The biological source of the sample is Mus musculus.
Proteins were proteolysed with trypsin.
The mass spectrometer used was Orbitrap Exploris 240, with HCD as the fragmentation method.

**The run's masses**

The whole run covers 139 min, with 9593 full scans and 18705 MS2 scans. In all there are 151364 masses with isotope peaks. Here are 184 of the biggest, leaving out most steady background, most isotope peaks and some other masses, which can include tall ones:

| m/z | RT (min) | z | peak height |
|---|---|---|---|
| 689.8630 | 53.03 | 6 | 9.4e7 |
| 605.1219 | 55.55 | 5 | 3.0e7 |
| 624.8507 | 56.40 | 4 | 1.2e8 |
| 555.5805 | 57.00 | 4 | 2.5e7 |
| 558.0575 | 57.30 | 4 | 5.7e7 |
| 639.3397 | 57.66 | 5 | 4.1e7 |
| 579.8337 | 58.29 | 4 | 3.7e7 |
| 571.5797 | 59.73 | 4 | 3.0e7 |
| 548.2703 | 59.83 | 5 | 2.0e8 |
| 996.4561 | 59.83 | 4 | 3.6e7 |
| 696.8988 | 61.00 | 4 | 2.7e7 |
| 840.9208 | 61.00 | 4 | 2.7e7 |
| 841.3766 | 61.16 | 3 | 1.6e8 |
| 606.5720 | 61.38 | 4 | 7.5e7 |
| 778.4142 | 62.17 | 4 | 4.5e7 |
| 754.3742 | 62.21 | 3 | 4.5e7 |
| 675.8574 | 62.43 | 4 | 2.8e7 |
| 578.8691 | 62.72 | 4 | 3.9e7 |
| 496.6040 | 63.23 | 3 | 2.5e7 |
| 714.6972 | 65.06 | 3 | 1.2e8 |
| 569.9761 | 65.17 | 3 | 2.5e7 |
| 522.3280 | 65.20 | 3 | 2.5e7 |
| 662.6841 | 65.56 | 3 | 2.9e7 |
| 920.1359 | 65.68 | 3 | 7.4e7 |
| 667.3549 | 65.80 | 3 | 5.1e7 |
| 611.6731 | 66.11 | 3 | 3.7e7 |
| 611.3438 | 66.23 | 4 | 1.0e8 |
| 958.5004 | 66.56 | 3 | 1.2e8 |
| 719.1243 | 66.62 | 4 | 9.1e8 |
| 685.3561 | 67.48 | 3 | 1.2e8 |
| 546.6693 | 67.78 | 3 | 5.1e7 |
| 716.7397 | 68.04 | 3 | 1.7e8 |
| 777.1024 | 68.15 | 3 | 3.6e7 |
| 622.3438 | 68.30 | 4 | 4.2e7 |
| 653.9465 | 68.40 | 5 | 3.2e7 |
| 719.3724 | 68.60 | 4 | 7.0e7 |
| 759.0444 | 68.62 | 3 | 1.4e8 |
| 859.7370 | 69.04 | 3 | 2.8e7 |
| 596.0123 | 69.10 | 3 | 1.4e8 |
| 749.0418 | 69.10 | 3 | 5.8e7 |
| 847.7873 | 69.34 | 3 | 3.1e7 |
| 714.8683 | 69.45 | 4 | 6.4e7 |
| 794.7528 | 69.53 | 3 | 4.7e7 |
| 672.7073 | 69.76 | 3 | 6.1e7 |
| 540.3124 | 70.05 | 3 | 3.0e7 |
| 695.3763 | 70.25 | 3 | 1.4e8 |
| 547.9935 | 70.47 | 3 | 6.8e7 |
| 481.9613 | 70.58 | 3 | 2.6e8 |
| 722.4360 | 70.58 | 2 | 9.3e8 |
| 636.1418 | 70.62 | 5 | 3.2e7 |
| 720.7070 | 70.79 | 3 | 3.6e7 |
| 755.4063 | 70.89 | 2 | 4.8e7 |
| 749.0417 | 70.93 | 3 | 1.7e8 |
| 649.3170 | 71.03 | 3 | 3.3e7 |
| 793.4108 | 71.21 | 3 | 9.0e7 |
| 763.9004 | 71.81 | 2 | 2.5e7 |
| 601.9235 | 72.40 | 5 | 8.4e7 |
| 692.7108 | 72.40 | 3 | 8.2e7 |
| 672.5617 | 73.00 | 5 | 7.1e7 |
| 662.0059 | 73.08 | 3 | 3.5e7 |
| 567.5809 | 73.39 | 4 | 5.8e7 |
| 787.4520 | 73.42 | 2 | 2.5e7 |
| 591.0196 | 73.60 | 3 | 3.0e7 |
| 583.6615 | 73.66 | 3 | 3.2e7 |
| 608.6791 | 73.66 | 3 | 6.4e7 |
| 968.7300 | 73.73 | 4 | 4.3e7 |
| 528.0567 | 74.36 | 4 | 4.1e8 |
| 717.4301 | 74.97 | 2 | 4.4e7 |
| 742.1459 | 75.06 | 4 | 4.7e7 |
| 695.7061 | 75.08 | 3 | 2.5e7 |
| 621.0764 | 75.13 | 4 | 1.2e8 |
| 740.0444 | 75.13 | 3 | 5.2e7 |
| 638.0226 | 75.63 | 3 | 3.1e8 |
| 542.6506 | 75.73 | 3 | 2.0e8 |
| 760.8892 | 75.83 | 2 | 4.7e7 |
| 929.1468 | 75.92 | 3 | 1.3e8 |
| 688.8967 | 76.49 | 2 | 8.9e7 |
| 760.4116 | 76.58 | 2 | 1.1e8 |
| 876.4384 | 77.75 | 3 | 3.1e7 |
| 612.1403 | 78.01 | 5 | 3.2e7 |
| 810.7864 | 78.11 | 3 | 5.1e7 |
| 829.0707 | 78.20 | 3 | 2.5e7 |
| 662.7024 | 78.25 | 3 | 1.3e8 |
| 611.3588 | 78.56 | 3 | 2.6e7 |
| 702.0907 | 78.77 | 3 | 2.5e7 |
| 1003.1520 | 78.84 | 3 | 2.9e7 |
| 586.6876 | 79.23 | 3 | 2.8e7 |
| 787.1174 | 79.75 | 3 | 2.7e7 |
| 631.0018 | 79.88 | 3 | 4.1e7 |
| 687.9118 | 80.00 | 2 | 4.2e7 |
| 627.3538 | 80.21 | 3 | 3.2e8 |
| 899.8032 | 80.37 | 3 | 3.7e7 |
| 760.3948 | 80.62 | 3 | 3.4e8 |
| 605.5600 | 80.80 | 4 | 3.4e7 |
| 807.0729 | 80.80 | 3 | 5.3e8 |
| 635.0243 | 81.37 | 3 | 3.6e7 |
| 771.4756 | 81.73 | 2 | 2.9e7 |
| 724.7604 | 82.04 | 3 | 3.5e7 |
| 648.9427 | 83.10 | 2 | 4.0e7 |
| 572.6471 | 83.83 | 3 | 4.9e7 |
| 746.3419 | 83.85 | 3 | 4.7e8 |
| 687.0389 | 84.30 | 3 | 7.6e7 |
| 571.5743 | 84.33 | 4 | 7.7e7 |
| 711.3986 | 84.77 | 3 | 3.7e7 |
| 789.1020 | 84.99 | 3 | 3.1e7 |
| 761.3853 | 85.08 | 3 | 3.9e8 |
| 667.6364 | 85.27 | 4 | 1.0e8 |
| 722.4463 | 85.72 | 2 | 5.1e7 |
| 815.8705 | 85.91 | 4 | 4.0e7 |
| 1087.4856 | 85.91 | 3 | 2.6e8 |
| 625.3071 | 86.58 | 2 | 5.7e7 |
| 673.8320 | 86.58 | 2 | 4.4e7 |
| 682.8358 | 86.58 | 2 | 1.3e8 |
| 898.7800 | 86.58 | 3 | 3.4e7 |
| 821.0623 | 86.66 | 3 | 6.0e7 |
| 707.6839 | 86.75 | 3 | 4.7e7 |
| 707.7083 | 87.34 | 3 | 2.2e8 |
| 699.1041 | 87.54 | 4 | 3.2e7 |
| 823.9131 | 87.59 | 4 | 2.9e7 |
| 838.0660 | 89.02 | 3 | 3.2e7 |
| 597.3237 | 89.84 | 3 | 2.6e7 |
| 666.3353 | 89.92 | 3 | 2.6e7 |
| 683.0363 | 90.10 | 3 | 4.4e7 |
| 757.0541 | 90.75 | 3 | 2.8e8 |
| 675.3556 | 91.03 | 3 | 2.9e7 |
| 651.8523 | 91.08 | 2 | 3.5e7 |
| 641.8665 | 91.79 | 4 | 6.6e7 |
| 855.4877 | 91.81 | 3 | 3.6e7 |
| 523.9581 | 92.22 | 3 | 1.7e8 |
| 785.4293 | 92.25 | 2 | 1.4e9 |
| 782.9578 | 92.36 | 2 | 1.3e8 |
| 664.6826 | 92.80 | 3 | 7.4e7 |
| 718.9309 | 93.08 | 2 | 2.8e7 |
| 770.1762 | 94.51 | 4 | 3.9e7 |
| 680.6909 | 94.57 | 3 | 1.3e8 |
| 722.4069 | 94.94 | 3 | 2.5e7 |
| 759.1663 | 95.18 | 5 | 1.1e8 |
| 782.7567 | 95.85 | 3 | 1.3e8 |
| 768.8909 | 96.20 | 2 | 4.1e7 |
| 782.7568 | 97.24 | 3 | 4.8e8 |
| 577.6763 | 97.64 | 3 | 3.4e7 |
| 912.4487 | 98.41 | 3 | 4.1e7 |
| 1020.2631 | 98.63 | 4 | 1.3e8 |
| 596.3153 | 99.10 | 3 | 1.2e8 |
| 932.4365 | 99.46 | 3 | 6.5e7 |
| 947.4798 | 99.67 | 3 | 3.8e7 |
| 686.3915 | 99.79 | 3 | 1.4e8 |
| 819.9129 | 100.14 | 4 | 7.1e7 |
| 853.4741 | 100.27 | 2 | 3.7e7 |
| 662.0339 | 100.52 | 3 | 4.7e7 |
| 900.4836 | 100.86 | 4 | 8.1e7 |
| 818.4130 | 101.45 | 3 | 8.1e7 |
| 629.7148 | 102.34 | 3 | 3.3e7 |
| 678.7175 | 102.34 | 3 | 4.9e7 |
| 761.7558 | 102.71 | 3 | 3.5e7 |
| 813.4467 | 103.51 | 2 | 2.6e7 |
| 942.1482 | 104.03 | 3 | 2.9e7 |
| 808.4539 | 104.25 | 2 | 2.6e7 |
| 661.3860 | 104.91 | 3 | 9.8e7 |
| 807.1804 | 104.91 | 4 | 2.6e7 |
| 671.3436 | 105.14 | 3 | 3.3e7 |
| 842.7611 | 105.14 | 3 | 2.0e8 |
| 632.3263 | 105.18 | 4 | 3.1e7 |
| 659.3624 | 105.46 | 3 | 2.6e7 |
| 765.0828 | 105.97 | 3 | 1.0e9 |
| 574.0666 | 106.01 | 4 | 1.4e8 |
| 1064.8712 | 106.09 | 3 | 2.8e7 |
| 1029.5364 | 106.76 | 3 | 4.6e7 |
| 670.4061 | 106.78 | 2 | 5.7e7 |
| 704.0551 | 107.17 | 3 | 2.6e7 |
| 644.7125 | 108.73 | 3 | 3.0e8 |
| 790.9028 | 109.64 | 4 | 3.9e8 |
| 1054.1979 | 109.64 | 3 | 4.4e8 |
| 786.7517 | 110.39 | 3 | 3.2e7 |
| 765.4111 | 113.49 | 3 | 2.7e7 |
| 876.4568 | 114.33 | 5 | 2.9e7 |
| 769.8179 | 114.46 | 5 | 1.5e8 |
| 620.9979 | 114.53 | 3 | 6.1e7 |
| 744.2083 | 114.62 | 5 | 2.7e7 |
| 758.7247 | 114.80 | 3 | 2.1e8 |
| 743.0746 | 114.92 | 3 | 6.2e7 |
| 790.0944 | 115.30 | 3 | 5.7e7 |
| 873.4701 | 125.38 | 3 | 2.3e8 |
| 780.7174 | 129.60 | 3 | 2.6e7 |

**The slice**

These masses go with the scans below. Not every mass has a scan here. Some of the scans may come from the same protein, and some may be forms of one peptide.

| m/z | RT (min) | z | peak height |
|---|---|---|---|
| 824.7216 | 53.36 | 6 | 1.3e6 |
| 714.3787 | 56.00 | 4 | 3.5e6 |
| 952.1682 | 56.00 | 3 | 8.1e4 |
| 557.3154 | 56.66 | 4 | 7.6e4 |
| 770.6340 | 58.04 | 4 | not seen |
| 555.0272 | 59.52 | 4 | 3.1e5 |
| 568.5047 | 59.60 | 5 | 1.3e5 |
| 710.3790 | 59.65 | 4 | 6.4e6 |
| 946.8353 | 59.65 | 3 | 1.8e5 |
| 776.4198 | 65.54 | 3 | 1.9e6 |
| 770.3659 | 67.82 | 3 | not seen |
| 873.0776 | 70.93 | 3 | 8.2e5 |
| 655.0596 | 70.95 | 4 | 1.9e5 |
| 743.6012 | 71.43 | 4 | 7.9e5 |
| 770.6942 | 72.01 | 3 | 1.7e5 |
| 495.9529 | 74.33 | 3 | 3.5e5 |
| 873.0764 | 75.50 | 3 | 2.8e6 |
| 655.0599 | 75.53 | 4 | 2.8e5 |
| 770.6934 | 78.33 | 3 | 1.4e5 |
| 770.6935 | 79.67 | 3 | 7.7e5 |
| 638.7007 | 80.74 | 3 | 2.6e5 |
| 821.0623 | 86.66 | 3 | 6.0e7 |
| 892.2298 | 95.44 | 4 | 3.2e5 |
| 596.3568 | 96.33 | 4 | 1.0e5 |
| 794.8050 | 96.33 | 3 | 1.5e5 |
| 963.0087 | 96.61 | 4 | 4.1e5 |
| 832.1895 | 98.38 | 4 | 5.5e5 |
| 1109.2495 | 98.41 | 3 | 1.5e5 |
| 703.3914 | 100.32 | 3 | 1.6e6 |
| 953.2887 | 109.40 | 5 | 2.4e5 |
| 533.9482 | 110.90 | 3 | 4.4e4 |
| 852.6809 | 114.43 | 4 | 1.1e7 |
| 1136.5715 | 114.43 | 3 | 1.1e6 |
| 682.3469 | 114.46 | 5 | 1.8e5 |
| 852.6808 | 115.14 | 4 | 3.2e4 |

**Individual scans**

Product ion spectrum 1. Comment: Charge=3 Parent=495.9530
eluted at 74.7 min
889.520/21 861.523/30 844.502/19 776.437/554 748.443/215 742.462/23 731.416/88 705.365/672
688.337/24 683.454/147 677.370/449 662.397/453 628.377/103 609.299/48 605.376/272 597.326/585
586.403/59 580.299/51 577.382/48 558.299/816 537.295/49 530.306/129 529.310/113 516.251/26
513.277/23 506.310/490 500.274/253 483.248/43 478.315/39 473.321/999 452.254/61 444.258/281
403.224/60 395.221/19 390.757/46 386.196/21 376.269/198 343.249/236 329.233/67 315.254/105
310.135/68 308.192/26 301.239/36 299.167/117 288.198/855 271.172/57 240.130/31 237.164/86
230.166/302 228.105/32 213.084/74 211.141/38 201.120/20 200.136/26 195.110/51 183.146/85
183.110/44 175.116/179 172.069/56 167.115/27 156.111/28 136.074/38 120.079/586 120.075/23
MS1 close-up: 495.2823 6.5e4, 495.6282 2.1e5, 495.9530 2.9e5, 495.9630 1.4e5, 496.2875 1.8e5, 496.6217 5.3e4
Candidate peptides:
1. [+229.1629]-IYVGNLPPDIR	99%
Fragment annotation: y1 (175.116), y2 (288.198), y3 (403.224), y4 (500.274), y5 (597.326), y5++ (299.167), b1 (343.249), b2 (506.310), b3 (605.376), b4 (662.397), b5 (776.437), b6 (889.520), y2-NH3 (271.172), y3-NH3 (386.196), y4-NH3 (483.248), y5-NH3 (580.299), a1 (315.254), a2 (478.315), a3 (577.382), a5 (748.443), a6 (861.523), int(PP-CO) (167.115), int(GN) (172.069), int(LP-CO) (183.146), int(PP) (195.110), int(LP) (211.141), int(PD) (213.084), int(LPP) (308.192), int(PPD) (310.135), imm(Y) (136.074), cleaved tag (230.166)

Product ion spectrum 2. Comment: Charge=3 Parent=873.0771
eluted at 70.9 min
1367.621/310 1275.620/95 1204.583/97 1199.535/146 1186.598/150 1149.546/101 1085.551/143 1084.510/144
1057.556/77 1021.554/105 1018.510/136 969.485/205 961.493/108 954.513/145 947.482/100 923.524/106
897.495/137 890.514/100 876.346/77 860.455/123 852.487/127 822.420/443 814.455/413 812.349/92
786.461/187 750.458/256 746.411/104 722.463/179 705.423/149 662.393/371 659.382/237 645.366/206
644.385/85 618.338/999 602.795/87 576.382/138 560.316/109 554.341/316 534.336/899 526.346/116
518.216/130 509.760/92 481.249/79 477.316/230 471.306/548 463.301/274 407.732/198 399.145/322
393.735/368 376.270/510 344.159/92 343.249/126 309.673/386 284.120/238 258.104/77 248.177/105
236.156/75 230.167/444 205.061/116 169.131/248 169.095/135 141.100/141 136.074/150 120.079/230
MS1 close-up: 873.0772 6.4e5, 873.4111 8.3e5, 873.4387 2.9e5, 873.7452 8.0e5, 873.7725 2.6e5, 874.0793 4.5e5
Candidate peptides:
1. [+229.1629]-LQM[+15.9949]PVM[+15.9949]GMTPADDFC[+57.0215]QGTK[+229.1629]	99%
Fragment annotation: y1 (376.270), y2 (477.316), y3 (534.336), y4 (662.393), y5 (822.420), y6 (969.485), y7 (1084.510), y8 (1199.535), y10 (1367.621), b1 (343.249), b2 (471.306), b3 (618.338), b5 (814.455), b6 (961.493), b7 (1018.510), b8 (1149.546), y4-H2O (644.385), y4-NH3 (645.366), b3-CH4SO (554.341), b5-CH4SO (750.458), b6-CH4SO (897.495), b7-CH4SO (954.513), b8-CH4SO (1085.551), b9-CH4SO (1186.598), a5 (786.461), int(PA-CO) (141.100), int(PA) (169.095), int(M[+15.9949]G) (205.061), int(PAD) (284.120), int(M[+15.9949]PV) (344.159), int(PADD) (399.145), imm(F) (120.079), cleaved tag (230.167)

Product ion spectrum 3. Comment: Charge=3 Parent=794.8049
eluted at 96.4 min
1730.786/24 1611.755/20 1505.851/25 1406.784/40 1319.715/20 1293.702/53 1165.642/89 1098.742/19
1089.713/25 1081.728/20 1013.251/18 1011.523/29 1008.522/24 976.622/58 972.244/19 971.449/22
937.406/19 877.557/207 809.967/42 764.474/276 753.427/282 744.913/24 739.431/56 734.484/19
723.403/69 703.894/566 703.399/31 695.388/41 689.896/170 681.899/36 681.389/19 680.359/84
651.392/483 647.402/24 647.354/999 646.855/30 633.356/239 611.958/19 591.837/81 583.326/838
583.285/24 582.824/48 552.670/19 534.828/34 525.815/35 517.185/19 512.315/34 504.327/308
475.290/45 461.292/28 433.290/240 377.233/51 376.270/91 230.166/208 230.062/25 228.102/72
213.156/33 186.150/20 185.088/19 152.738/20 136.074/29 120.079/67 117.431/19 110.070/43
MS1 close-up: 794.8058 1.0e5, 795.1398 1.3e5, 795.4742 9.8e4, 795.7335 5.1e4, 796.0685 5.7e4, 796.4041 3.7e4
Candidate peptides:
1. [+229.1629]-FK[+229.1629]SQTDQLVLIFAGK[+229.1629]	99%
Fragment annotation: y1 (376.270), y2 (433.290), y3 (504.327), y4 (651.392), y5 (764.474), y6 (877.557), y7 (976.622), y8 (1089.713), b1 (377.233), b2 (734.484), b4++ (475.290), b5++ (525.815), b6 (1165.642), b6++ (583.326), b7 (1293.702), b7++ (647.354), b8 (1406.784), b8++ (703.894), b9 (1505.851), b9++ (753.427), b10++ (809.967), b8-NH3++ (695.388), b9-NH3++ (744.913), int(LV) (213.156), imm(F) (120.079), cleaved tag (230.166)

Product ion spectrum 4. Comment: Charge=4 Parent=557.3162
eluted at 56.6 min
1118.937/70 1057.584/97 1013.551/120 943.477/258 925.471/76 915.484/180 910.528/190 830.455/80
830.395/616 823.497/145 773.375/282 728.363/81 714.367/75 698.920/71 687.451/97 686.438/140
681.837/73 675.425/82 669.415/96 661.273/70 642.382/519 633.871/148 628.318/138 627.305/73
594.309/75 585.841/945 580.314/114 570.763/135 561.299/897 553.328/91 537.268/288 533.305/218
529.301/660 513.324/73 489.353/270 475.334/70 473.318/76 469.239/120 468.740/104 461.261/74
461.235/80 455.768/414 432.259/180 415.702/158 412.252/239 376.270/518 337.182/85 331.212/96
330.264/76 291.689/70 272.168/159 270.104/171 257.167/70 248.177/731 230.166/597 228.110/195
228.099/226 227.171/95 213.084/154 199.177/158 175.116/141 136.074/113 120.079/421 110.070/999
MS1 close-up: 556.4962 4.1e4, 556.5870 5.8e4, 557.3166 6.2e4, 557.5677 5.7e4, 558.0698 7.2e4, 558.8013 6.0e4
Candidate peptides:
1. [+229.1629]-TTEPN[+0.9840]GLILFSHGK[+229.1629]PR	95%
Fragment annotation: y1 (175.116), y2 (272.168), y4 (686.438), y5 (823.497), y5++ (412.252), y6 (910.528), y6++ (455.768), y7 (1057.584), y7++ (529.301), y8++ (585.841), y9++ (642.382), y10++ (698.920), b1 (331.212), b2 (432.259), b3 (561.299), b5 (773.375), b6 (830.395), b7 (943.477), y4-NH3 (669.415), y9-NH3++ (633.871), b7-H2O (925.471), a3 (533.305), a7 (915.484), int(LI-CO) (199.177), int(PN[+0.9840]) (213.084), int(LI) (227.171), int(PN[+0.9840]G) (270.104), imm(H) (110.070), imm(F) (120.079), cleaved tag (230.166)

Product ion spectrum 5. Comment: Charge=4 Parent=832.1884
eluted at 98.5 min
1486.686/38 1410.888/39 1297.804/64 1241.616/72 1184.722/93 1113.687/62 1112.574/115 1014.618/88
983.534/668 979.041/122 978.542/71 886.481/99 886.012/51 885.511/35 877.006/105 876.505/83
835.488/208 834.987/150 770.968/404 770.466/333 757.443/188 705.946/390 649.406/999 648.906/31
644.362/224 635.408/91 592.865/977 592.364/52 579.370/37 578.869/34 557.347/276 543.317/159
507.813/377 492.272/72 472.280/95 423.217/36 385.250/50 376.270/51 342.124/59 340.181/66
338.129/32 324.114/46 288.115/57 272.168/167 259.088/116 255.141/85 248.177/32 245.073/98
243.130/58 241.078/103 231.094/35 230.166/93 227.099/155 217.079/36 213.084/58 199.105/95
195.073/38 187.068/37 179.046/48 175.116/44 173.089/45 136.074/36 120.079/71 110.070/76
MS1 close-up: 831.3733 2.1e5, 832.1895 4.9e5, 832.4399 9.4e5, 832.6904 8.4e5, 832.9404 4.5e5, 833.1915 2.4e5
Candidate peptides:
1. [+229.1629]-IK[+229.1629]QADVALLEETADEEEPELTASLPR	99%
Fragment annotation: y1 (175.116), y2 (272.168), y3 (385.250), y4 (472.280), y5 (543.317), y6 (644.362), y7 (757.443), y8 (886.481), y9 (983.534), y9++ (492.272), y10 (1112.574), y11 (1241.616), b5 (1014.618), b5++ (507.813), b6 (1113.687), b6++ (557.347), b7 (1184.722), b7++ (592.865), b8 (1297.804), b8++ (649.406), b9 (1410.888), b9++ (705.946), b10++ (770.466), b11++ (834.987), b12++ (885.511), b14++ (978.542), y2-NH3 (255.141), b12-H2O++ (876.505), int(TA) (173.089), int(AD) (187.068), int(EP-CO) (199.105), int(ET-H2O) (213.084), int(DE-CO) (217.079), int(EP) (227.099), int(ET) (231.094), int(EE-H2O) (241.078), int(LE) (243.130), int(DE) (245.073), int(EE) (259.088), int(TAD) (288.115), int(PEL) (340.181), cleaved tag (230.166), b10++ isotope (770.968), b11++ isotope (835.488), b12-H2O++ isotope (877.006), b12++ isotope (886.012), b14++ isotope (979.041)

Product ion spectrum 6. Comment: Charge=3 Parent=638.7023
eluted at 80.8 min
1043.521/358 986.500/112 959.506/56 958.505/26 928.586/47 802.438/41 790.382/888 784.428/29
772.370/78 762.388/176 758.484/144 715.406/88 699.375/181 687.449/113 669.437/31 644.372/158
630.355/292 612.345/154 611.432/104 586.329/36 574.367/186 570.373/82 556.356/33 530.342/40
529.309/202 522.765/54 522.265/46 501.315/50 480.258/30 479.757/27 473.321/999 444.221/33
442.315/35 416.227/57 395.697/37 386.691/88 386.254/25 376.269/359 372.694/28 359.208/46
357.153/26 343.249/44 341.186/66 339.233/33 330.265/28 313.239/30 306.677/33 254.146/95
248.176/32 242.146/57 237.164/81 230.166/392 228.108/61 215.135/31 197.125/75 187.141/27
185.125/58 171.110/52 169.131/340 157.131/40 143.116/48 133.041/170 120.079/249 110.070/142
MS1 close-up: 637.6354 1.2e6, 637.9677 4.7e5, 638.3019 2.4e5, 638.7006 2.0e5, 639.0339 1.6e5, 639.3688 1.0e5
Candidate peptides:
1. [+229.1629]-EGLTC[+57.0215]PVGIALTPK[+229.1629]	99%
Fragment annotation: y1 (376.269), y2 (473.321), y2++ (237.164), y3 (574.367), y4 (687.449), y5 (758.484), y7 (928.586), b1 (359.208), b2 (416.227), b3 (529.309), b4 (630.355), b5 (790.382), b7 (986.500), b8 (1043.521), y3-H2O (556.356), y4-H2O (669.437), b4-H2O (612.345), b5-H2O (772.370), a3 (501.315), a5 (762.388), a7 (958.505), int(GL-CO) (143.116), int(IA-CO) (157.131), int(PV-CO) (169.131), int(GL) (171.110), int(IA) (185.125), int(LT-CO) (187.141), int(PV) (197.125), int(LT) (215.135), int(GIA) (242.146), int(PVG) (254.146), int(C[+57.0215]PV) (357.153), imm(C(cam)) (133.041), cleaved tag (230.166)

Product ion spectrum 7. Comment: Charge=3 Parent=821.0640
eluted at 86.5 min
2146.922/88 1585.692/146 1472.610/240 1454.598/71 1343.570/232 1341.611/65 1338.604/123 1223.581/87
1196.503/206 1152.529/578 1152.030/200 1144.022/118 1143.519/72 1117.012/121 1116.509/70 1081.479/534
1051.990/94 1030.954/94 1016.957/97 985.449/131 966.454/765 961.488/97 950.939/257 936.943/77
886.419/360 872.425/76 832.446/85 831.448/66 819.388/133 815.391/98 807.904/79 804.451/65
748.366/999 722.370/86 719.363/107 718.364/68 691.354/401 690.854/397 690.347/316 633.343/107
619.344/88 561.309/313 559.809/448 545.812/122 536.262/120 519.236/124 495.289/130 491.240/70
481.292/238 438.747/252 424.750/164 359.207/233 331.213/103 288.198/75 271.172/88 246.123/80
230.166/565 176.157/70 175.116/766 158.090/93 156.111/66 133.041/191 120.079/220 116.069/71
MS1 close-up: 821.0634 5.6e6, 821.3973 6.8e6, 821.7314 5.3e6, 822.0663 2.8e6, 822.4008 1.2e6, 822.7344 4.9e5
Candidate peptides:
1. [+229.1629]-EC[+57.0215]K[+229.1629]IEFDDFEEC[+57.0215]LLR	99%
Fragment annotation: y1 (175.116), y2 (288.198), y4 (561.309), y5 (690.347), y6 (819.388), y7 (966.454), y8 (1081.479), y9 (1196.503), y10 (1343.570), y11 (1472.610), y12 (1585.692), y14++ (1051.990), b1 (359.207), b2 (519.236), b3++ (438.747), b4++ (495.289), b5++ (559.809), b6++ (633.343), b7++ (690.854), b8++ (748.366), b10++ (886.419), b11++ (950.939), b12++ (1030.954), y1-NH3 (158.090), y2-NH3 (271.172), y11-H2O (1454.598), a1 (331.213), a2 (491.240), parent-NH3+++ (815.391), imm(F) (120.079), imm(C(cam)) (133.041), cleaved tag (230.166), b7++ isotope (691.354)

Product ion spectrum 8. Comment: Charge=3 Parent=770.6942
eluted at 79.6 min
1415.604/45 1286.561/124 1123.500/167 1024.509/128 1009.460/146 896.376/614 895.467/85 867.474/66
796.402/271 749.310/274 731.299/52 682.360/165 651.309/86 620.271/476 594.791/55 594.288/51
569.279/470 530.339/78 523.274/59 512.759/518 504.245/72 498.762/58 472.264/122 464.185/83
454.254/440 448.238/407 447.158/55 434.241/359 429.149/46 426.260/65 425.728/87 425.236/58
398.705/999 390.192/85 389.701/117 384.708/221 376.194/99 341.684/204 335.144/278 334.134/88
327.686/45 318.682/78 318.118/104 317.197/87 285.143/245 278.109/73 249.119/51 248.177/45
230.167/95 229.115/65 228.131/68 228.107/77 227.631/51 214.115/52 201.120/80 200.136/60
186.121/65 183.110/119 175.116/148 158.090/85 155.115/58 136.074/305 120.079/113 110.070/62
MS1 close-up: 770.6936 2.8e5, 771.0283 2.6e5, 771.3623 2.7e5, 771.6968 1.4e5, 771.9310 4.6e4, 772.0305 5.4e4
Candidate peptides:
1. [+229.1629]-SHN[+0.9840]LNVEYNIFEGVEC[+57.0215]R	99%
Fragment annotation: y1 (175.116), y2 (335.144), y3 (464.185), y5 (620.271), y6 (749.310), y7 (896.376), y8 (1009.460), y9 (1123.500), y10 (1286.561), y11 (1415.604), b1 (317.197), b2 (454.254), b2++ (227.631), b3 (569.279), b3++ (285.143), b4 (682.360), b4++ (341.684), b5 (796.402), b5++ (398.705), b6 (895.467), b6++ (448.238), b7 (1024.509), b7++ (512.759), b8++ (594.288), b9++ (651.309), y1-NH3 (158.090), y2-NH3 (318.118), y3-NH3 (447.158), y6-H2O (731.299), b5-H2O++ (389.701), b5-NH3++ (390.192), b7-NH3++ (504.245), a2 (426.260), a6 (867.474), int(NV-CO) (186.121), int(LN-CO) (200.136), int(N[+0.9840]L-CO) (201.120), int(NV) (214.115), int(LN) (228.131), int(N[+0.9840]L) (229.115), int(YN) (278.109), int(FEG) (334.134), imm(H) (110.070), imm(F) (120.079), imm(Y) (136.074), cleaved tag (230.167), b8++ isotope (594.791)

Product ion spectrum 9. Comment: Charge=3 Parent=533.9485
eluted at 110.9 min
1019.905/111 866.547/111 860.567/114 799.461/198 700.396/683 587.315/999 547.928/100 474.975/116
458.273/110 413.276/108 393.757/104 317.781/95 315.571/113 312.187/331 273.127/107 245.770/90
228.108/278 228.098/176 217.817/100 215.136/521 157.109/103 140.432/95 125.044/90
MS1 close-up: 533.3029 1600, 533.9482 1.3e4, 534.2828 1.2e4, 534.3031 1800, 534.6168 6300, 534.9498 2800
Candidate peptides:
1. [+229.1629]-DLEIVLC[+57.0215]SEPPV	99%
Fragment annotation: y2 (215.136), y3 (312.187), b2 (458.273), b3 (587.315), b4 (700.396), b5 (799.461)

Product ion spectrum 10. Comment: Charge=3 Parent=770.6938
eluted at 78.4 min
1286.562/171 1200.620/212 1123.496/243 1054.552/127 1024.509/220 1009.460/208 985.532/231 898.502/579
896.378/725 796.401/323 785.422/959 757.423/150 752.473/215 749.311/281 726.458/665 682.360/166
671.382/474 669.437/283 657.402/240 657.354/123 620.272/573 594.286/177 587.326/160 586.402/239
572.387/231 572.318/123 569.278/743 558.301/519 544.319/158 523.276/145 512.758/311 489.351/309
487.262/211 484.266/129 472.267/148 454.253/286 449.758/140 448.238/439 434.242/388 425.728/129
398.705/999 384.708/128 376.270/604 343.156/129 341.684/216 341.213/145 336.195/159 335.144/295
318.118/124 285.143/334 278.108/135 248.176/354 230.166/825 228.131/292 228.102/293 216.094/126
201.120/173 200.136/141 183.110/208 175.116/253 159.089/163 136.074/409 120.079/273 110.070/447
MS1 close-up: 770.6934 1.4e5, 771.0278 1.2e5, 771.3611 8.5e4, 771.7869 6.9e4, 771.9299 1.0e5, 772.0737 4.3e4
Same precursor as scan 8. The peaks in common include scan 8's y1, y2, y5, y6, y7, y8, y9 and y10.
Candidate peptides:
1. [+229.1629]-SHN[+0.9840]LNVEYNIFEGVEC[+57.0215]R	99%
Fragment annotation: y1 (175.116), y2 (335.144), y5 (620.272), y6 (749.311), y7 (896.378), y8 (1009.460), y9 (1123.496), y10 (1286.562), b2 (454.253), b3 (569.278), b3++ (285.143), b4 (682.360), b4++ (341.684), b5 (796.401), b5++ (398.705), b6++ (448.238), b7 (1024.509), b7++ (512.758), b8++ (594.286), y2-NH3 (318.118), int(LN-CO) (200.136), int(LN) (228.131), int(YN) (278.108), int(N[+0.9840]LN) (343.156), imm(H) (110.070), imm(F) (120.079), imm(Y) (136.074), cleaved tag (230.166)

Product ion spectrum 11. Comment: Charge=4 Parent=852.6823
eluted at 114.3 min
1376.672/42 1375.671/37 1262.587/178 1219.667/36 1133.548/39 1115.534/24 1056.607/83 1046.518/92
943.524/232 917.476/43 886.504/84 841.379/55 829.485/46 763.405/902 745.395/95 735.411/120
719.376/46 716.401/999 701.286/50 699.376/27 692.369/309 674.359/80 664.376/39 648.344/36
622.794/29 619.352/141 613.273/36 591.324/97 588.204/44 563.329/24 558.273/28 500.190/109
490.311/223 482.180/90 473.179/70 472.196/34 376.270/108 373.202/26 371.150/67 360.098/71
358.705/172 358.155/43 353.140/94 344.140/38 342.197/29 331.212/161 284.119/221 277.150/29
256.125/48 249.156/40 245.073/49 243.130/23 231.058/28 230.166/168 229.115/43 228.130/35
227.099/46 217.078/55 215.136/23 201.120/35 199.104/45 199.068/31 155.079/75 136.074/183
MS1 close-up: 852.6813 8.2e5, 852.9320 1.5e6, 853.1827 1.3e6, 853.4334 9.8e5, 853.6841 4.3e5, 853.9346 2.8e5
Candidate peptides:
1. [+229.1629]-TPYTAPGESEILDLDDELYLGGLPENK[+229.1629]	99%
Fragment annotation: y1 (376.270), y2 (490.311), y3 (619.352), y4 (716.401), y4++ (358.705), y5 (829.485), y6 (886.504), y7 (943.524), y8 (1056.607), y9 (1219.667), b1 (331.212), b3 (591.324), b4 (692.369), b5 (763.405), b7 (917.476), b8 (1046.518), b9 (1133.548), b10 (1262.587), b11 (1375.671), y4-NH3 (699.376), b4-H2O (674.359), b5-H2O (745.395), b9-H2O (1115.534), a3 (563.329), a4 (664.376), a5 (735.411), int(PG) (155.079), int(ES-H2O) (199.068), int(PE-CO) (199.104), int(LD-CO) (201.120), int(EI-CO) (215.136), int(ES) (217.078), int(PE) (227.099), int(LGG) (228.130), int(LD) (229.115), int(DD) (231.058), int(EI) (243.130), int(DE) (245.073), int(LY-CO) (249.156), int(LY) (277.150), int(PGE) (284.119), int(ILD) (342.197), int(DLD) (344.140), int(DEL) (358.155), int(DDE) (360.098), int(PGES) (371.150), int(LDDE) (473.179), int(PGESE) (500.190), int(PGESEI) (613.273), imm(Y) (136.074), cleaved tag (230.166), b11 isotope (1376.672)

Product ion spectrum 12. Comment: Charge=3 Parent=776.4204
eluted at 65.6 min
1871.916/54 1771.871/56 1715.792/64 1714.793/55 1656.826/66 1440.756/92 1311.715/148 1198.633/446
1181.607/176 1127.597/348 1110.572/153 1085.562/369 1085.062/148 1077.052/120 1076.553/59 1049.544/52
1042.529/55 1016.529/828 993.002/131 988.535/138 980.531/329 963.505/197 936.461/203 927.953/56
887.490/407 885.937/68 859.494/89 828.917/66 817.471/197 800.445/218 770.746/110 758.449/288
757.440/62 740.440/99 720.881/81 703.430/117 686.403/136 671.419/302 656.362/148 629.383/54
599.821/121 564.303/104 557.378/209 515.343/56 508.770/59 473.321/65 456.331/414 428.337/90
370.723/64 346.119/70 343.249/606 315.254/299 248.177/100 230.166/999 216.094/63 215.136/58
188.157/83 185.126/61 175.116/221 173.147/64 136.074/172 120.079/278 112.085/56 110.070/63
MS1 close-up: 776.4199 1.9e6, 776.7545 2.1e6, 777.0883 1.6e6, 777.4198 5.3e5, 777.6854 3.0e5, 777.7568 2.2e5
Candidate peptides:
1. [+229.1629]-LITNSEEIAFYNGNK[+229.1629]R	99%
Fragment annotation: y1 (175.116), y4 (703.430), y5 (817.471), y6 (980.531), y7 (1127.597), y7++ (564.303), y8 (1198.633), y8++ (599.821), y9 (1311.715), y9++ (656.362), y10 (1440.756), y10++ (720.881), y12 (1656.826), y12++ (828.917), y13++ (885.937), y14 (1871.916), y14++ (936.461), y15++ (993.002), b1 (343.249), b2 (456.331), b3 (557.378), b4 (671.419), b5 (758.449), b6 (887.490), b7 (1016.529), y2-NH3 (515.343), y3-NH3 (629.383), y4-NH3 (686.403), y5-NH3 (800.445), y6-NH3 (963.505), y7-NH3 (1110.572), y8-NH3 (1181.607), y14-NH3++ (927.953), b5-H2O (740.440), a1 (315.254), a2 (428.337), a6 (859.494), a7 (988.535), parent-NH3+++ (770.746), int(IA) (185.126), int(IT) (215.136), int(TN) (216.094), int(SEE) (346.119), imm(R-NH3) (112.085), imm(F) (120.079), imm(Y) (136.074), cleaved tag (230.166)

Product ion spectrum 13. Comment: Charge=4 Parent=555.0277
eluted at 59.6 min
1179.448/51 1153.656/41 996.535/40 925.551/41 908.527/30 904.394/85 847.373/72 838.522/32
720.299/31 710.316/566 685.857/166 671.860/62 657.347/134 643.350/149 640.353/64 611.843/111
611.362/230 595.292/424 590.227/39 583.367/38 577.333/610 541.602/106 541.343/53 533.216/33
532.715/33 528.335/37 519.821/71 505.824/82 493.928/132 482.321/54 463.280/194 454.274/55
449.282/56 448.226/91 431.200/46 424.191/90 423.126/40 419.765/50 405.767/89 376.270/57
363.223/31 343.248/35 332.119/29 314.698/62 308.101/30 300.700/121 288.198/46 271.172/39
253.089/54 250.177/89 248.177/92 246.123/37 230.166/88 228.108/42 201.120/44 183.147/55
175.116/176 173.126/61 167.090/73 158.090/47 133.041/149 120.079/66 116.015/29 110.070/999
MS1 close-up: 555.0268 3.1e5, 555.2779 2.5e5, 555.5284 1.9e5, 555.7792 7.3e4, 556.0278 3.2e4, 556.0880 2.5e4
Candidate peptides:
1. [+229.1629]-LREPISLDC[+57.0215]GHDFC[+57.0215]IR	99%
Fragment annotation: y1 (175.116), y2 (288.198), y3 (448.226), y4 (595.292), y5 (710.316), y6 (847.373), y6++ (424.191), y7 (904.394), y8++ (532.715), y9 (1179.448), y9++ (590.227), b1 (343.248), b2++ (250.177), b3++ (314.698), b4++ (363.223), b5 (838.522), b5++ (419.765), b6 (925.551), b6++ (463.280), b7++ (519.821), b8 (1153.656), b8++ (577.333), b9++ (657.347), b10++ (685.857), b12+++ (541.602), y1-NH3 (158.090), y2-NH3 (271.172), y3-NH3 (431.200), b2-NH3 (482.321), b3-NH3 (611.362), b6-NH3 (908.527), b6-H2O++ (454.274), int(IS-CO) (173.126), int(IS) (201.120), int(HD) (253.089), int(FC[+57.0215]) (308.101), int(DFC[+57.0215]) (423.126), imm(H) (110.070), imm(F) (120.079), imm(C(cam)) (133.041), cleaved tag (230.166), y8++ isotope (533.216)

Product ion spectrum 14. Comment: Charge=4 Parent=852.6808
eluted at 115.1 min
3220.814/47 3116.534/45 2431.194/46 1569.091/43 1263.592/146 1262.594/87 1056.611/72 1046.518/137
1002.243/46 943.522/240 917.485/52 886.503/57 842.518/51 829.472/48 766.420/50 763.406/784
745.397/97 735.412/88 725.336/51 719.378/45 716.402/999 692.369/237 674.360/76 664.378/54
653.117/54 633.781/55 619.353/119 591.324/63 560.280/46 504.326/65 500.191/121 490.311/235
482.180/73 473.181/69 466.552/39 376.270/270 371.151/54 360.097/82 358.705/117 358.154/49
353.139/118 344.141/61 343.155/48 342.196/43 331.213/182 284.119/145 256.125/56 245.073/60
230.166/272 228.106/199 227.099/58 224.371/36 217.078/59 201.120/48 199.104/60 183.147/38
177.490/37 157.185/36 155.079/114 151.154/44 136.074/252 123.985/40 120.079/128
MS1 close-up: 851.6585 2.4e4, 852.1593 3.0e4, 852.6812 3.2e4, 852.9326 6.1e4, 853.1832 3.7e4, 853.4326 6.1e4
The same precursor as scan 11. Recurring here: scan 11's y1, y2, y3, y4, y4++, y6, y7 and y8.
Candidate peptides:
1. [+229.1629]-TPYTAPGESEILDLDDELYLGGLPENK[+229.1629]	99%
Fragment annotation: y1 (376.270), y2 (490.311), y3 (619.353), y4 (716.402), y4++ (358.705), y6 (886.503), y7 (943.522), y8 (1056.611), b1 (331.213), b3 (591.324), b4 (692.369), b5 (763.406), b7 (917.485), b8 (1046.518), b10 (1262.594), b4-H2O (674.360), b5-H2O (745.397), a4 (664.378), a5 (735.412), int(PG) (155.079), int(PE-CO) (199.104), int(ES) (217.078), int(PE) (227.099), int(DE) (245.073), int(PGE) (284.119), int(ILD) (342.196), int(DLD) (344.141), int(DEL) (358.154), int(DDE) (360.097), int(PGES) (371.151), int(LDDE) (473.181), int(PGESE) (500.191), imm(Y) (136.074), cleaved tag (230.166)

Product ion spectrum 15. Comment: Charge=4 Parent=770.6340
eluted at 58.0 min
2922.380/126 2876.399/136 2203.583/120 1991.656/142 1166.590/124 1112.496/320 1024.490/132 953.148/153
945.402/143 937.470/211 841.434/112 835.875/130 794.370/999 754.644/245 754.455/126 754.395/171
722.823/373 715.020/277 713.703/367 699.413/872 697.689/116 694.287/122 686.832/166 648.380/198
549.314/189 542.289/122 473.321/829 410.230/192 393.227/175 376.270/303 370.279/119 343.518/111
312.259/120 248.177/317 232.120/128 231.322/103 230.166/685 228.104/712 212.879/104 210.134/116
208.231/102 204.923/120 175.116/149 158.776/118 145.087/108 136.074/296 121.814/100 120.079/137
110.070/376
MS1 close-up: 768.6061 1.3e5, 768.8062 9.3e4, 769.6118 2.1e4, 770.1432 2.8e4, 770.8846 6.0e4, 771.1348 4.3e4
Candidate peptides:
1. [+229.1629]-YVGVSSDSVGGFRYNERYDPEPK[+229.1629]	90%
Fragment annotation: y1 (376.270), y2 (473.321), y4 (699.413), y16+++ (715.020), b1 (393.227), b3 (549.314), b4 (648.380), b7 (937.470), b8 (1024.490), b19+++ (794.370), imm(F) (120.079), imm(Y) (136.074), cleaved tag (230.166)

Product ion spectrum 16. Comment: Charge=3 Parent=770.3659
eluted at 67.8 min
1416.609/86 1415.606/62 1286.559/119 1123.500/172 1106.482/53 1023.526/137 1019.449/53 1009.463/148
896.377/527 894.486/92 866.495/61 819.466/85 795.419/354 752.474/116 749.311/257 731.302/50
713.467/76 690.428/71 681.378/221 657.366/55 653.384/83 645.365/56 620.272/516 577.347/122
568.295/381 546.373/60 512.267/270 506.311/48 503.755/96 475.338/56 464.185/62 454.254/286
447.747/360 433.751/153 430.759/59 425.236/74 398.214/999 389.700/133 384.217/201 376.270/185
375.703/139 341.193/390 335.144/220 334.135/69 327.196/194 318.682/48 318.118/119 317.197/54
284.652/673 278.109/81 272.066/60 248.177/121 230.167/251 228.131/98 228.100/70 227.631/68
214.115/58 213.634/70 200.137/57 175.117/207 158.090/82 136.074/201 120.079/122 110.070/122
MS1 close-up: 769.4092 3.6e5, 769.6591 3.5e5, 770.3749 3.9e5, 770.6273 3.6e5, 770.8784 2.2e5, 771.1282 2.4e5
Against scan 10, the neutral mass is about 0.98 Da lighter. Shared peaks include scan 10's y1, y2, y5, y6, y7, y8, y9 and y10. Shifted by that mass, divided by the ion's charge: that scan's b3 to 568.295, b3++ to 284.652, b4 to 681.378, b4++ to 341.193, b5 to 795.419.
Candidate peptides:
1. [+229.1629]-SHNLNVEYNIFEGVEC[+57.0215]R	99%
Fragment annotation: y1 (175.117), y2 (335.144), y3 (464.185), y5 (620.272), y6 (749.311), y7 (896.377), y8 (1009.463), y9 (1123.500), y10 (1286.559), y11 (1415.606), b1 (317.197), b2 (454.254), b2++ (227.631), b3 (568.295), b3++ (284.652), b4 (681.378), b4++ (341.193), b5 (795.419), b5++ (398.214), b6 (894.486), b6++ (447.747), b7 (1023.526), b7++ (512.267), y1-NH3 (158.090), y2-NH3 (318.118), y6-H2O (731.302), y9-NH3 (1106.482), b5-NH3++ (389.700), b7-NH3++ (503.755), a4 (653.384), a6 (866.495), int(NL-CO) (200.137), int(NV) (214.115), int(NL) (228.131), int(YN) (278.109), int(LNV) (327.196), int(FEG) (334.135), imm(H) (110.070), imm(F) (120.079), imm(Y) (136.074), cleaved tag (230.167), y11 isotope (1416.609)

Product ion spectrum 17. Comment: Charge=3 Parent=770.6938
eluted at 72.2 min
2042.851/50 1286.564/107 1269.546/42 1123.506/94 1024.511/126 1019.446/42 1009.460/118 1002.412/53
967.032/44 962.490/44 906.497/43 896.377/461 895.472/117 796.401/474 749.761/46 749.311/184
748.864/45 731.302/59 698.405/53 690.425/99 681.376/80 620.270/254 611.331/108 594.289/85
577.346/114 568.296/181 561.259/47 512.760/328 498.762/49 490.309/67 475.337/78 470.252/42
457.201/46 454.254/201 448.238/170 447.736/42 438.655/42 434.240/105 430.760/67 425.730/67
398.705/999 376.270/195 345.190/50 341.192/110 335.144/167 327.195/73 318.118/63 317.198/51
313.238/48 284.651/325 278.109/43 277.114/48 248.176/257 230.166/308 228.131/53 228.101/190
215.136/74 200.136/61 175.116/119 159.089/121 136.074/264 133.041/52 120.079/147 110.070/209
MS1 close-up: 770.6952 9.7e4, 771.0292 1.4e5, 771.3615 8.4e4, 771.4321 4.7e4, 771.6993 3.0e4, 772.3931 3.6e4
Same precursor as scan 10, but 6 min earlier. A modification may sit on another residue here, which would move the fragments between the two sites. Recurring here: that scan's y1, y2, y5, y6, y7, y8, y9 and y10.
Candidate peptides:
1. [+229.1629]-SHNLN[+0.9840]VEYNIFEGVEC[+57.0215]R	99%
Fragment annotation: y1 (175.116), y2 (335.144), y5 (620.270), y6 (749.311), y7 (896.377), y8 (1009.460), y9 (1123.506), y10 (1286.564), b1 (317.198), b2 (454.254), b3 (568.296), b3++ (284.651), b4 (681.376), b4++ (341.192), b5 (796.401), b5++ (398.705), b6 (895.472), b6++ (448.238), b7 (1024.511), b7++ (512.760), b8++ (594.289), y2-NH3 (318.118), y6-H2O (731.302), y10-NH3 (1269.546), int(NL-CO) (200.136), int(NL) (228.131), int(FE) (277.114), int(YN) (278.109), imm(H) (110.070), imm(F) (120.079), imm(C(cam)) (133.041), imm(Y) (136.074), cleaved tag (230.166)

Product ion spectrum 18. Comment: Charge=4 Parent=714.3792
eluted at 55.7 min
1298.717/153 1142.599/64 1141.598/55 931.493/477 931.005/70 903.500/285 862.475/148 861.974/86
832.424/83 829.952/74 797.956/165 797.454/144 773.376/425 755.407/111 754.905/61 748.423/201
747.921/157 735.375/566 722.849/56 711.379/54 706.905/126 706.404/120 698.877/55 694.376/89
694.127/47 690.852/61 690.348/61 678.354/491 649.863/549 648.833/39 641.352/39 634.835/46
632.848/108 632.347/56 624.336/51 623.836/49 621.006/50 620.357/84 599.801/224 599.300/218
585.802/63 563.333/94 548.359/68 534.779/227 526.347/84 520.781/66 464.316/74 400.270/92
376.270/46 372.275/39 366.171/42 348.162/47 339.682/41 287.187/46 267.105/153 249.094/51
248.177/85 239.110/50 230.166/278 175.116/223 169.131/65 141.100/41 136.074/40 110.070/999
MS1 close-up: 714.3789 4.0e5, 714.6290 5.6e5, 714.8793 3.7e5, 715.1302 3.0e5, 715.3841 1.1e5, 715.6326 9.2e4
Candidate peptides:
1. [+229.1629]-GLYDGPVHEVM[+15.9949]LPAK[+229.1629]PGSGTQAR	99%
Fragment annotation: y1 (175.116), y8 (773.376), y11 (1298.717), y11++ (649.863), y12++ (706.404), b1 (287.187), b2 (400.270), b3 (563.333), b4 (678.354), b5 (735.375), b6 (832.424), b7 (931.493), b8++ (534.779), b9++ (599.300), b10++ (648.833), y11-NH3++ (641.352), a2 (372.275), a7 (903.500), int(HE-CO) (239.110), int(HE-H2O) (249.094), int(HE) (267.105), int(VHE-H2O) (348.162), int(VHE) (366.171), int(PAK[+229.1629]) (526.347), imm(H) (110.070), imm(Y) (136.074), cleaved tag (230.166), b9++ isotope (599.801), y12++ isotope (706.905)

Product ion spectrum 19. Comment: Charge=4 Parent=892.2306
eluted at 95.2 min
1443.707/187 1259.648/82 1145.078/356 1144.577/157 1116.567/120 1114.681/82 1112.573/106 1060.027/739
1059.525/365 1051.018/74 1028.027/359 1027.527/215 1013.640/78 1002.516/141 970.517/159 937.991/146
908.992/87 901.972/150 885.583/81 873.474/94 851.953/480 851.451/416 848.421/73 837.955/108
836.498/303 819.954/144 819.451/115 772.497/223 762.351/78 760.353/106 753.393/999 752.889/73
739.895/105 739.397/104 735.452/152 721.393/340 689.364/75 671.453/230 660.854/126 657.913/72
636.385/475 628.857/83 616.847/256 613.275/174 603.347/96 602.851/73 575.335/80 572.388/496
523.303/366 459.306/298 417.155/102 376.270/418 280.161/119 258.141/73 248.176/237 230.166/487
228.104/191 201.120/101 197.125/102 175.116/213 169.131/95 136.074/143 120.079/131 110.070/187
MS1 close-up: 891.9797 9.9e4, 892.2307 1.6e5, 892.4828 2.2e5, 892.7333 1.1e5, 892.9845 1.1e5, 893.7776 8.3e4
Candidate peptides: unknown

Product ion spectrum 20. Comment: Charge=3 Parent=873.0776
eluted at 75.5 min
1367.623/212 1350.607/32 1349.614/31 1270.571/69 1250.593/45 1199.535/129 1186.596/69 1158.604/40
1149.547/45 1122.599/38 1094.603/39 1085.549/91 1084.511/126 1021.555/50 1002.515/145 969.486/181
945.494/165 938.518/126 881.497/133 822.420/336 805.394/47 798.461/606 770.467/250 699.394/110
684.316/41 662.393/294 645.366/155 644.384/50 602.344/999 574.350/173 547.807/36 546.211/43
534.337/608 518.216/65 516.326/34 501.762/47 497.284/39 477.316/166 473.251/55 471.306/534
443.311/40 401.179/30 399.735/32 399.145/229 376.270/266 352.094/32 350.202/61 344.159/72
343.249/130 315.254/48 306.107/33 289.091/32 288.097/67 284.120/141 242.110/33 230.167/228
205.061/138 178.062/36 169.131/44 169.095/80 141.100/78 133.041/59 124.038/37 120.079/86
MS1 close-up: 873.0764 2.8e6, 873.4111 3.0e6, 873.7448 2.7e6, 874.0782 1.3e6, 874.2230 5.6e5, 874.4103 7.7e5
Same precursor as scan 2, but 5 min later. A modification may sit on another residue here, which would move the fragments between the two sites. The peaks in common include scan 2's y2, y3, y4, y5, y6, y7, y8 and y10.
Candidate peptides:
1. [+229.1629]-LQMPVM[+15.9949]GM[+15.9949]TPADDFC[+57.0215]QGTK[+229.1629]	99%
Fragment annotation: y1 (376.270), y2 (477.316), y3 (534.337), y4 (662.393), y5 (822.420), y6 (969.486), y7 (1084.511), y8 (1199.535), y9 (1270.571), y10 (1367.623), y10++ (684.316), b1 (343.249), b2 (471.306), b3 (602.344), b4 (699.394), b5 (798.461), b6 (945.494), b7 (1002.515), b8 (1149.547), b9 (1250.593), y3-H2O (516.326), y4-H2O (644.384), y4-NH3 (645.366), y5-NH3 (805.394), y10-H2O (1349.614), y10-NH3 (1350.607), b6-CH4SO (881.497), b7-CH4SO (938.518), b8-CH4SO (1085.549), b9-CH4SO (1186.596), a1 (315.254), a2 (443.311), a3 (574.350), a5 (770.467), int(PA-CO) (141.100), int(PA) (169.095), int(M[+15.9949]G) (205.061), int(PAD) (284.120), int(GM[+15.9949]T-H2O) (288.097), int(C[+57.0215]Q) (289.091), int(GM[+15.9949]T) (306.107), int(PVM[+15.9949]) (344.159), int(M[+15.9949]GM[+15.9949]) (352.094), int(PADD) (399.145), int(PVM[+15.9949]G) (401.179), int(PADDF) (546.211), imm(F) (120.079), imm(C(cam)) (133.041), cleaved tag (230.167)

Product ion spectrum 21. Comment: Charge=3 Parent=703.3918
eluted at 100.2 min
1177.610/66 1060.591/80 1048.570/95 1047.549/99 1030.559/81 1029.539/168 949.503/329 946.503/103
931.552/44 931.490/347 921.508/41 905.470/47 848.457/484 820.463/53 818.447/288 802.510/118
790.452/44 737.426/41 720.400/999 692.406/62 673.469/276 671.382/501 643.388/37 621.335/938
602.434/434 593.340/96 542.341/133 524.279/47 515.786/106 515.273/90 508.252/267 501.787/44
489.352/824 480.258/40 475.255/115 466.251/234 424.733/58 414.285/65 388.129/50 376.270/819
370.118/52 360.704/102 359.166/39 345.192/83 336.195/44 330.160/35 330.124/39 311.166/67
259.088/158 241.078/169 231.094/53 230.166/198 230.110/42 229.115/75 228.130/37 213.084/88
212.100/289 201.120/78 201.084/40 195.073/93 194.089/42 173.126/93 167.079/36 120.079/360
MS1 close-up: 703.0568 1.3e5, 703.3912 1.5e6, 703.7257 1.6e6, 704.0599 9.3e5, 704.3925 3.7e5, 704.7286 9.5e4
Candidate peptides:
1. [+229.1629]-DYLVQTVEEEALIK[+229.1629]	99%
Fragment annotation: y1 (376.270), y2 (489.352), y3 (602.434), y4 (673.469), y5 (802.510), y6 (931.552), y7 (1060.591), b1 (345.192), b2 (508.252), b3 (621.335), b4 (720.400), b5 (848.457), b6 (949.503), b7 (1048.570), b8 (1177.610), b6-H2O (931.490), b7-H2O (1030.559), a2 (480.258), a3 (593.340), a4 (692.406), a5 (820.463), a6 (921.508), int(TV-CO) (173.126), int(EA) (201.084), int(TV) (201.120), int(QT-H2O) (212.100), int(VQ) (228.130), int(VE) (229.115), int(QT) (230.110), int(EE-CO) (231.094), int(EE-H2O) (241.078), int(EE) (259.088), int(EEA) (330.124), int(TVE) (330.160), int(EEE-H2O) (370.118), int(EEE) (388.129), cleaved tag (230.166)

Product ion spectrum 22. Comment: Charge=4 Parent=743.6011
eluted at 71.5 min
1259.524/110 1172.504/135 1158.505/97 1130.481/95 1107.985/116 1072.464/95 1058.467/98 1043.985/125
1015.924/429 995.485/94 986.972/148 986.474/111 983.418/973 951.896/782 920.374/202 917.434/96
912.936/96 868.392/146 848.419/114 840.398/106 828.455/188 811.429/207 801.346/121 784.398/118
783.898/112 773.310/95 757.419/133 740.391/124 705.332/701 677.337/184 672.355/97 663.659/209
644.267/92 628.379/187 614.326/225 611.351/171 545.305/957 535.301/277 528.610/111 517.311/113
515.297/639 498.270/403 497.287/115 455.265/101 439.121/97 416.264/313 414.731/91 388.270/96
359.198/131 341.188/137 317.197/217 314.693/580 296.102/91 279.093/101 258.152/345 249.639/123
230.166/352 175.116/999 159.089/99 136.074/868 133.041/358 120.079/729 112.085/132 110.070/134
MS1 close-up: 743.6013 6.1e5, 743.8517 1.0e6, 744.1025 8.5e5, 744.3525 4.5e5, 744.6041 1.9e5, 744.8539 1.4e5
Candidate peptides:
1. [+229.1629]-SVEC[+57.0215]YDFEEGRWDQIAELPSRR	99%
Fragment annotation: y1 (175.116), y4 (515.297), y4++ (258.152), y5 (628.379), y5++ (314.693), y6 (757.419), y7 (828.455), y7++ (414.731), y9++ (535.301), y13+++ (528.610), y16+++ (663.659), b1 (317.197), b2 (416.264), b3 (545.305), b4 (705.332), b5 (868.392), b6 (983.418), b7 (1130.481), b8 (1259.524), b11++ (801.346), b13++ (951.896), b14++ (1015.924), b15++ (1072.464), b16++ (1107.985), b17++ (1172.504), y4-H2O (497.287), y4-NH3 (498.270), y4-NH3++ (249.639), y5-NH3 (611.351), y6-NH3 (740.391), y7-NH3 (811.429), y11-NH3++ (677.337), y13-NH3++ (783.898), y14-NH3++ (848.419), y15-NH3++ (912.936), y16-NH3++ (986.474), y17-NH3++ (1043.985), a2 (388.270), a3 (517.311), a5 (840.398), int(YD) (279.093), int(PSR) (341.188), int(C[+57.0215]YD) (439.121), imm(R-NH3) (112.085), imm(F) (120.079), imm(C(cam)) (133.041), imm(Y) (136.074), imm(W) (159.089), cleaved tag (230.166), y13-NH3++ isotope (784.398), y16-NH3++ isotope (986.972)

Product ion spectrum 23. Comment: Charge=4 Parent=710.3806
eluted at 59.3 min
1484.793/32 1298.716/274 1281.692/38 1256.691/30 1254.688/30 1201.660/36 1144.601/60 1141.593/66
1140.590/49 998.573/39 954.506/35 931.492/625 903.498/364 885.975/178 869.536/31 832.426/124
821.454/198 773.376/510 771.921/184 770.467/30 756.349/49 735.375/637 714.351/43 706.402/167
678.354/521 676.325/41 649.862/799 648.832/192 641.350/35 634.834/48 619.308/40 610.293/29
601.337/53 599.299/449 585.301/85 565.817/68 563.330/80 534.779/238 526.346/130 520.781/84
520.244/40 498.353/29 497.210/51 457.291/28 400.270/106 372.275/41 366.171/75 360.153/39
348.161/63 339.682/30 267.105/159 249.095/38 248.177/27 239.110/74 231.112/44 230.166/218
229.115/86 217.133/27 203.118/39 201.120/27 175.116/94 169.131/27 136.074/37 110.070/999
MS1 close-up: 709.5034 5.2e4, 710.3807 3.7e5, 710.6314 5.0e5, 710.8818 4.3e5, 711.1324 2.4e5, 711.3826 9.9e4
Against scan 18, the neutral mass is about 15.99 Da lighter. The peaks in common include scan 18's b8++, b9++, b10++, y1, y8, y11, y11++ and y12++.
Candidate peptides:
1. [+229.1629]-GLYDGPVHEVMLPAK[+229.1629]PGSGTQAR	99%
Fragment annotation: y1 (175.116), y6 (619.308), y7 (676.325), y8 (773.376), y9++ (565.817), y10 (1201.660), y10++ (601.337), y11 (1298.716), y11++ (649.862), y12++ (706.402), y13++ (771.921), y14++ (821.454), y15++ (885.975), y16++ (954.506), b2 (400.270), b3 (563.330), b4 (678.354), b5 (735.375), b6 (832.426), b7 (931.492), b8++ (534.779), b9++ (599.299), b10++ (648.832), b11++ (714.351), y8-NH3 (756.349), y11-NH3 (1281.692), y11-NH3++ (641.350), a2 (372.275), a7 (903.498), int(EV-CO) (201.120), int(VM-CO) (203.118), int(EV) (229.115), int(VM) (231.112), int(HE-CO) (239.110), int(HE-H2O) (249.095), int(HE) (267.105), int(VHE-H2O) (348.161), int(EVM) (360.153), int(VHE) (366.171), int(HEVM) (497.210), int(PAK[+229.1629]) (526.346), imm(H) (110.070), imm(Y) (136.074), cleaved tag (230.166)

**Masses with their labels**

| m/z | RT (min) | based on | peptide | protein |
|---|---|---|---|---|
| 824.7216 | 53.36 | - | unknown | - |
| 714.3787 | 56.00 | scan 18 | [+229.1629]-GLYDGPVHEVM[+15.9949]LPAK[+229.1629]PGSGTQAR | Dpysl4 |
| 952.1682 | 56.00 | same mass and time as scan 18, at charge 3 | [+229.1629]-GLYDGPVHEVM[+15.9949]LPAK[+229.1629]PGSGTQAR | Dpysl4 |
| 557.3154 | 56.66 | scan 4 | [+229.1629]-TTEPN[+0.9840]GLILFSHGK[+229.1629]PR | Nrxn1 |
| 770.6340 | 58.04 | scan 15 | [+229.1629]-YVGVSSDSVGGFRYNERYDPEPK[+229.1629] | Clint1 |
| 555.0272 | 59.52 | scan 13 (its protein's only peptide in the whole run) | [+229.1629]-LREPISLDC[+57.0215]GHDFC[+57.0215]IR | Rnf112 (rests on one peptide) |
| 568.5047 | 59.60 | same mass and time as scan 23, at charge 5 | [+229.1629]-GLYDGPVHEVMLPAK[+229.1629]PGSGTQAR | Dpysl4 |
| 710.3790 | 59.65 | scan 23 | [+229.1629]-GLYDGPVHEVMLPAK[+229.1629]PGSGTQAR | Dpysl4 |
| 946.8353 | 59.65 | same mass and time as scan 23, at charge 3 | [+229.1629]-GLYDGPVHEVMLPAK[+229.1629]PGSGTQAR | Dpysl4 |
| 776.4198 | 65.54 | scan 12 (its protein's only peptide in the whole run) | [+229.1629]-LITNSEEIAFYNGNK[+229.1629]R | Abcd3 (rests on one peptide) |
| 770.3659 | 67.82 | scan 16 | [+229.1629]-SHNLNVEYNIFEGVEC[+57.0215]R | Dpysl4 |
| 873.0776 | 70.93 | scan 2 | [+229.1629]-LQM[+15.9949]PVM[+15.9949]GMTPADDFC[+57.0215]QGTK[+229.1629] | Dpysl4 |
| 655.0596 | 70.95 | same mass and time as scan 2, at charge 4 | [+229.1629]-LQM[+15.9949]PVM[+15.9949]GMTPADDFC[+57.0215]QGTK[+229.1629] | Dpysl4 |
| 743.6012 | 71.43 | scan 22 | [+229.1629]-SVEC[+57.0215]YDFEEGRWDQIAELPSRR | Klhl3 |
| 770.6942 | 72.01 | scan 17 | [+229.1629]-SHNLN[+0.9840]VEYNIFEGVEC[+57.0215]R | Dpysl4 |
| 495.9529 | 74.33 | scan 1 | [+229.1629]-IYVGNLPPDIR | Srsf1 |
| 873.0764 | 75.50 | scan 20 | [+229.1629]-LQMPVM[+15.9949]GM[+15.9949]TPADDFC[+57.0215]QGTK[+229.1629] | Dpysl4 |
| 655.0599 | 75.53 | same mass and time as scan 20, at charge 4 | [+229.1629]-LQMPVM[+15.9949]GM[+15.9949]TPADDFC[+57.0215]QGTK[+229.1629] | Dpysl4 |
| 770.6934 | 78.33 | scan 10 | [+229.1629]-SHN[+0.9840]LNVEYNIFEGVEC[+57.0215]R | Dpysl4 |
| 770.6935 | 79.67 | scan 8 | [+229.1629]-SHN[+0.9840]LNVEYNIFEGVEC[+57.0215]R | Dpysl4 |
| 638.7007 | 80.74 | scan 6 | [+229.1629]-EGLTC[+57.0215]PVGIALTPK[+229.1629] | Trim32 |
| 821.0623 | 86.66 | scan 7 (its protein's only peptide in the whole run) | [+229.1629]-EC[+57.0215]K[+229.1629]IEFDDFEEC[+57.0215]LLR | Ndufs5 (rests on one peptide) |
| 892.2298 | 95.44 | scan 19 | unknown | - |
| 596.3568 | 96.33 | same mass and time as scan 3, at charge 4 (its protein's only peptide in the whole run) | [+229.1629]-FK[+229.1629]SQTDQLVLIFAGK[+229.1629] | Ubqln2 (rests on one peptide) |
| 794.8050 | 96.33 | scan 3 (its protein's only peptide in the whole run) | [+229.1629]-FK[+229.1629]SQTDQLVLIFAGK[+229.1629] | Ubqln2 (rests on one peptide) |
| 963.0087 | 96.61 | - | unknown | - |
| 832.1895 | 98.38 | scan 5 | [+229.1629]-IK[+229.1629]QADVALLEETADEEEPELTASLPR | Trim32 |
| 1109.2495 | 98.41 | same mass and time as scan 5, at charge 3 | [+229.1629]-IK[+229.1629]QADVALLEETADEEEPELTASLPR | Trim32 |
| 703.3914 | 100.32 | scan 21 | [+229.1629]-DYLVQTVEEEALIK[+229.1629] | Klhl3 |
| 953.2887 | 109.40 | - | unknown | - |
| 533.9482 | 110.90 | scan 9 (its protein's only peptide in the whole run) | [+229.1629]-DLEIVLC[+57.0215]SEPPV | Calb2 (rests on one peptide) |
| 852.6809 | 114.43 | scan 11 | [+229.1629]-TPYTAPGESEILDLDDELYLGGLPENK[+229.1629] | Nrxn1 |
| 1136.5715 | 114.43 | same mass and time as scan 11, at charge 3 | [+229.1629]-TPYTAPGESEILDLDDELYLGGLPENK[+229.1629] | Nrxn1 |
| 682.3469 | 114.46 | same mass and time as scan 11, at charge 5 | [+229.1629]-TPYTAPGESEILDLDDELYLGGLPENK[+229.1629] | Nrxn1 |
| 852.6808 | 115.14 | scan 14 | [+229.1629]-TPYTAPGESEILDLDDELYLGGLPENK[+229.1629] | Nrxn1 |

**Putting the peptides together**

- Scans 2, 8, 10, 16, 17, 18, 20 and 23: 3 peptides of Dihydropyrimidinase-related protein 4 (Dpysl4, O35098). These scans cover residues 76-94, 424-440 and 497-519 of its 572 residues.
- Scans 4, 11 and 14: 2 peptides of Neurexin-1 (Nrxn1, Q9CS84). These scans cover residues 517-532 and 603-629 of its 1514 residues.
- Scans 5 and 6: 2 peptides of E3 ubiquitin-protein ligase TRIM32 (Trim32, Q8CH72). These scans cover residues 247-272 and 616-629 of its 655 residues.
- Scans 21 and 22: 2 peptides of Kelch-like protein 3 (Klhl3, E0CZ16). These scans cover residues 247-260 and 316-337 of its 587 residues.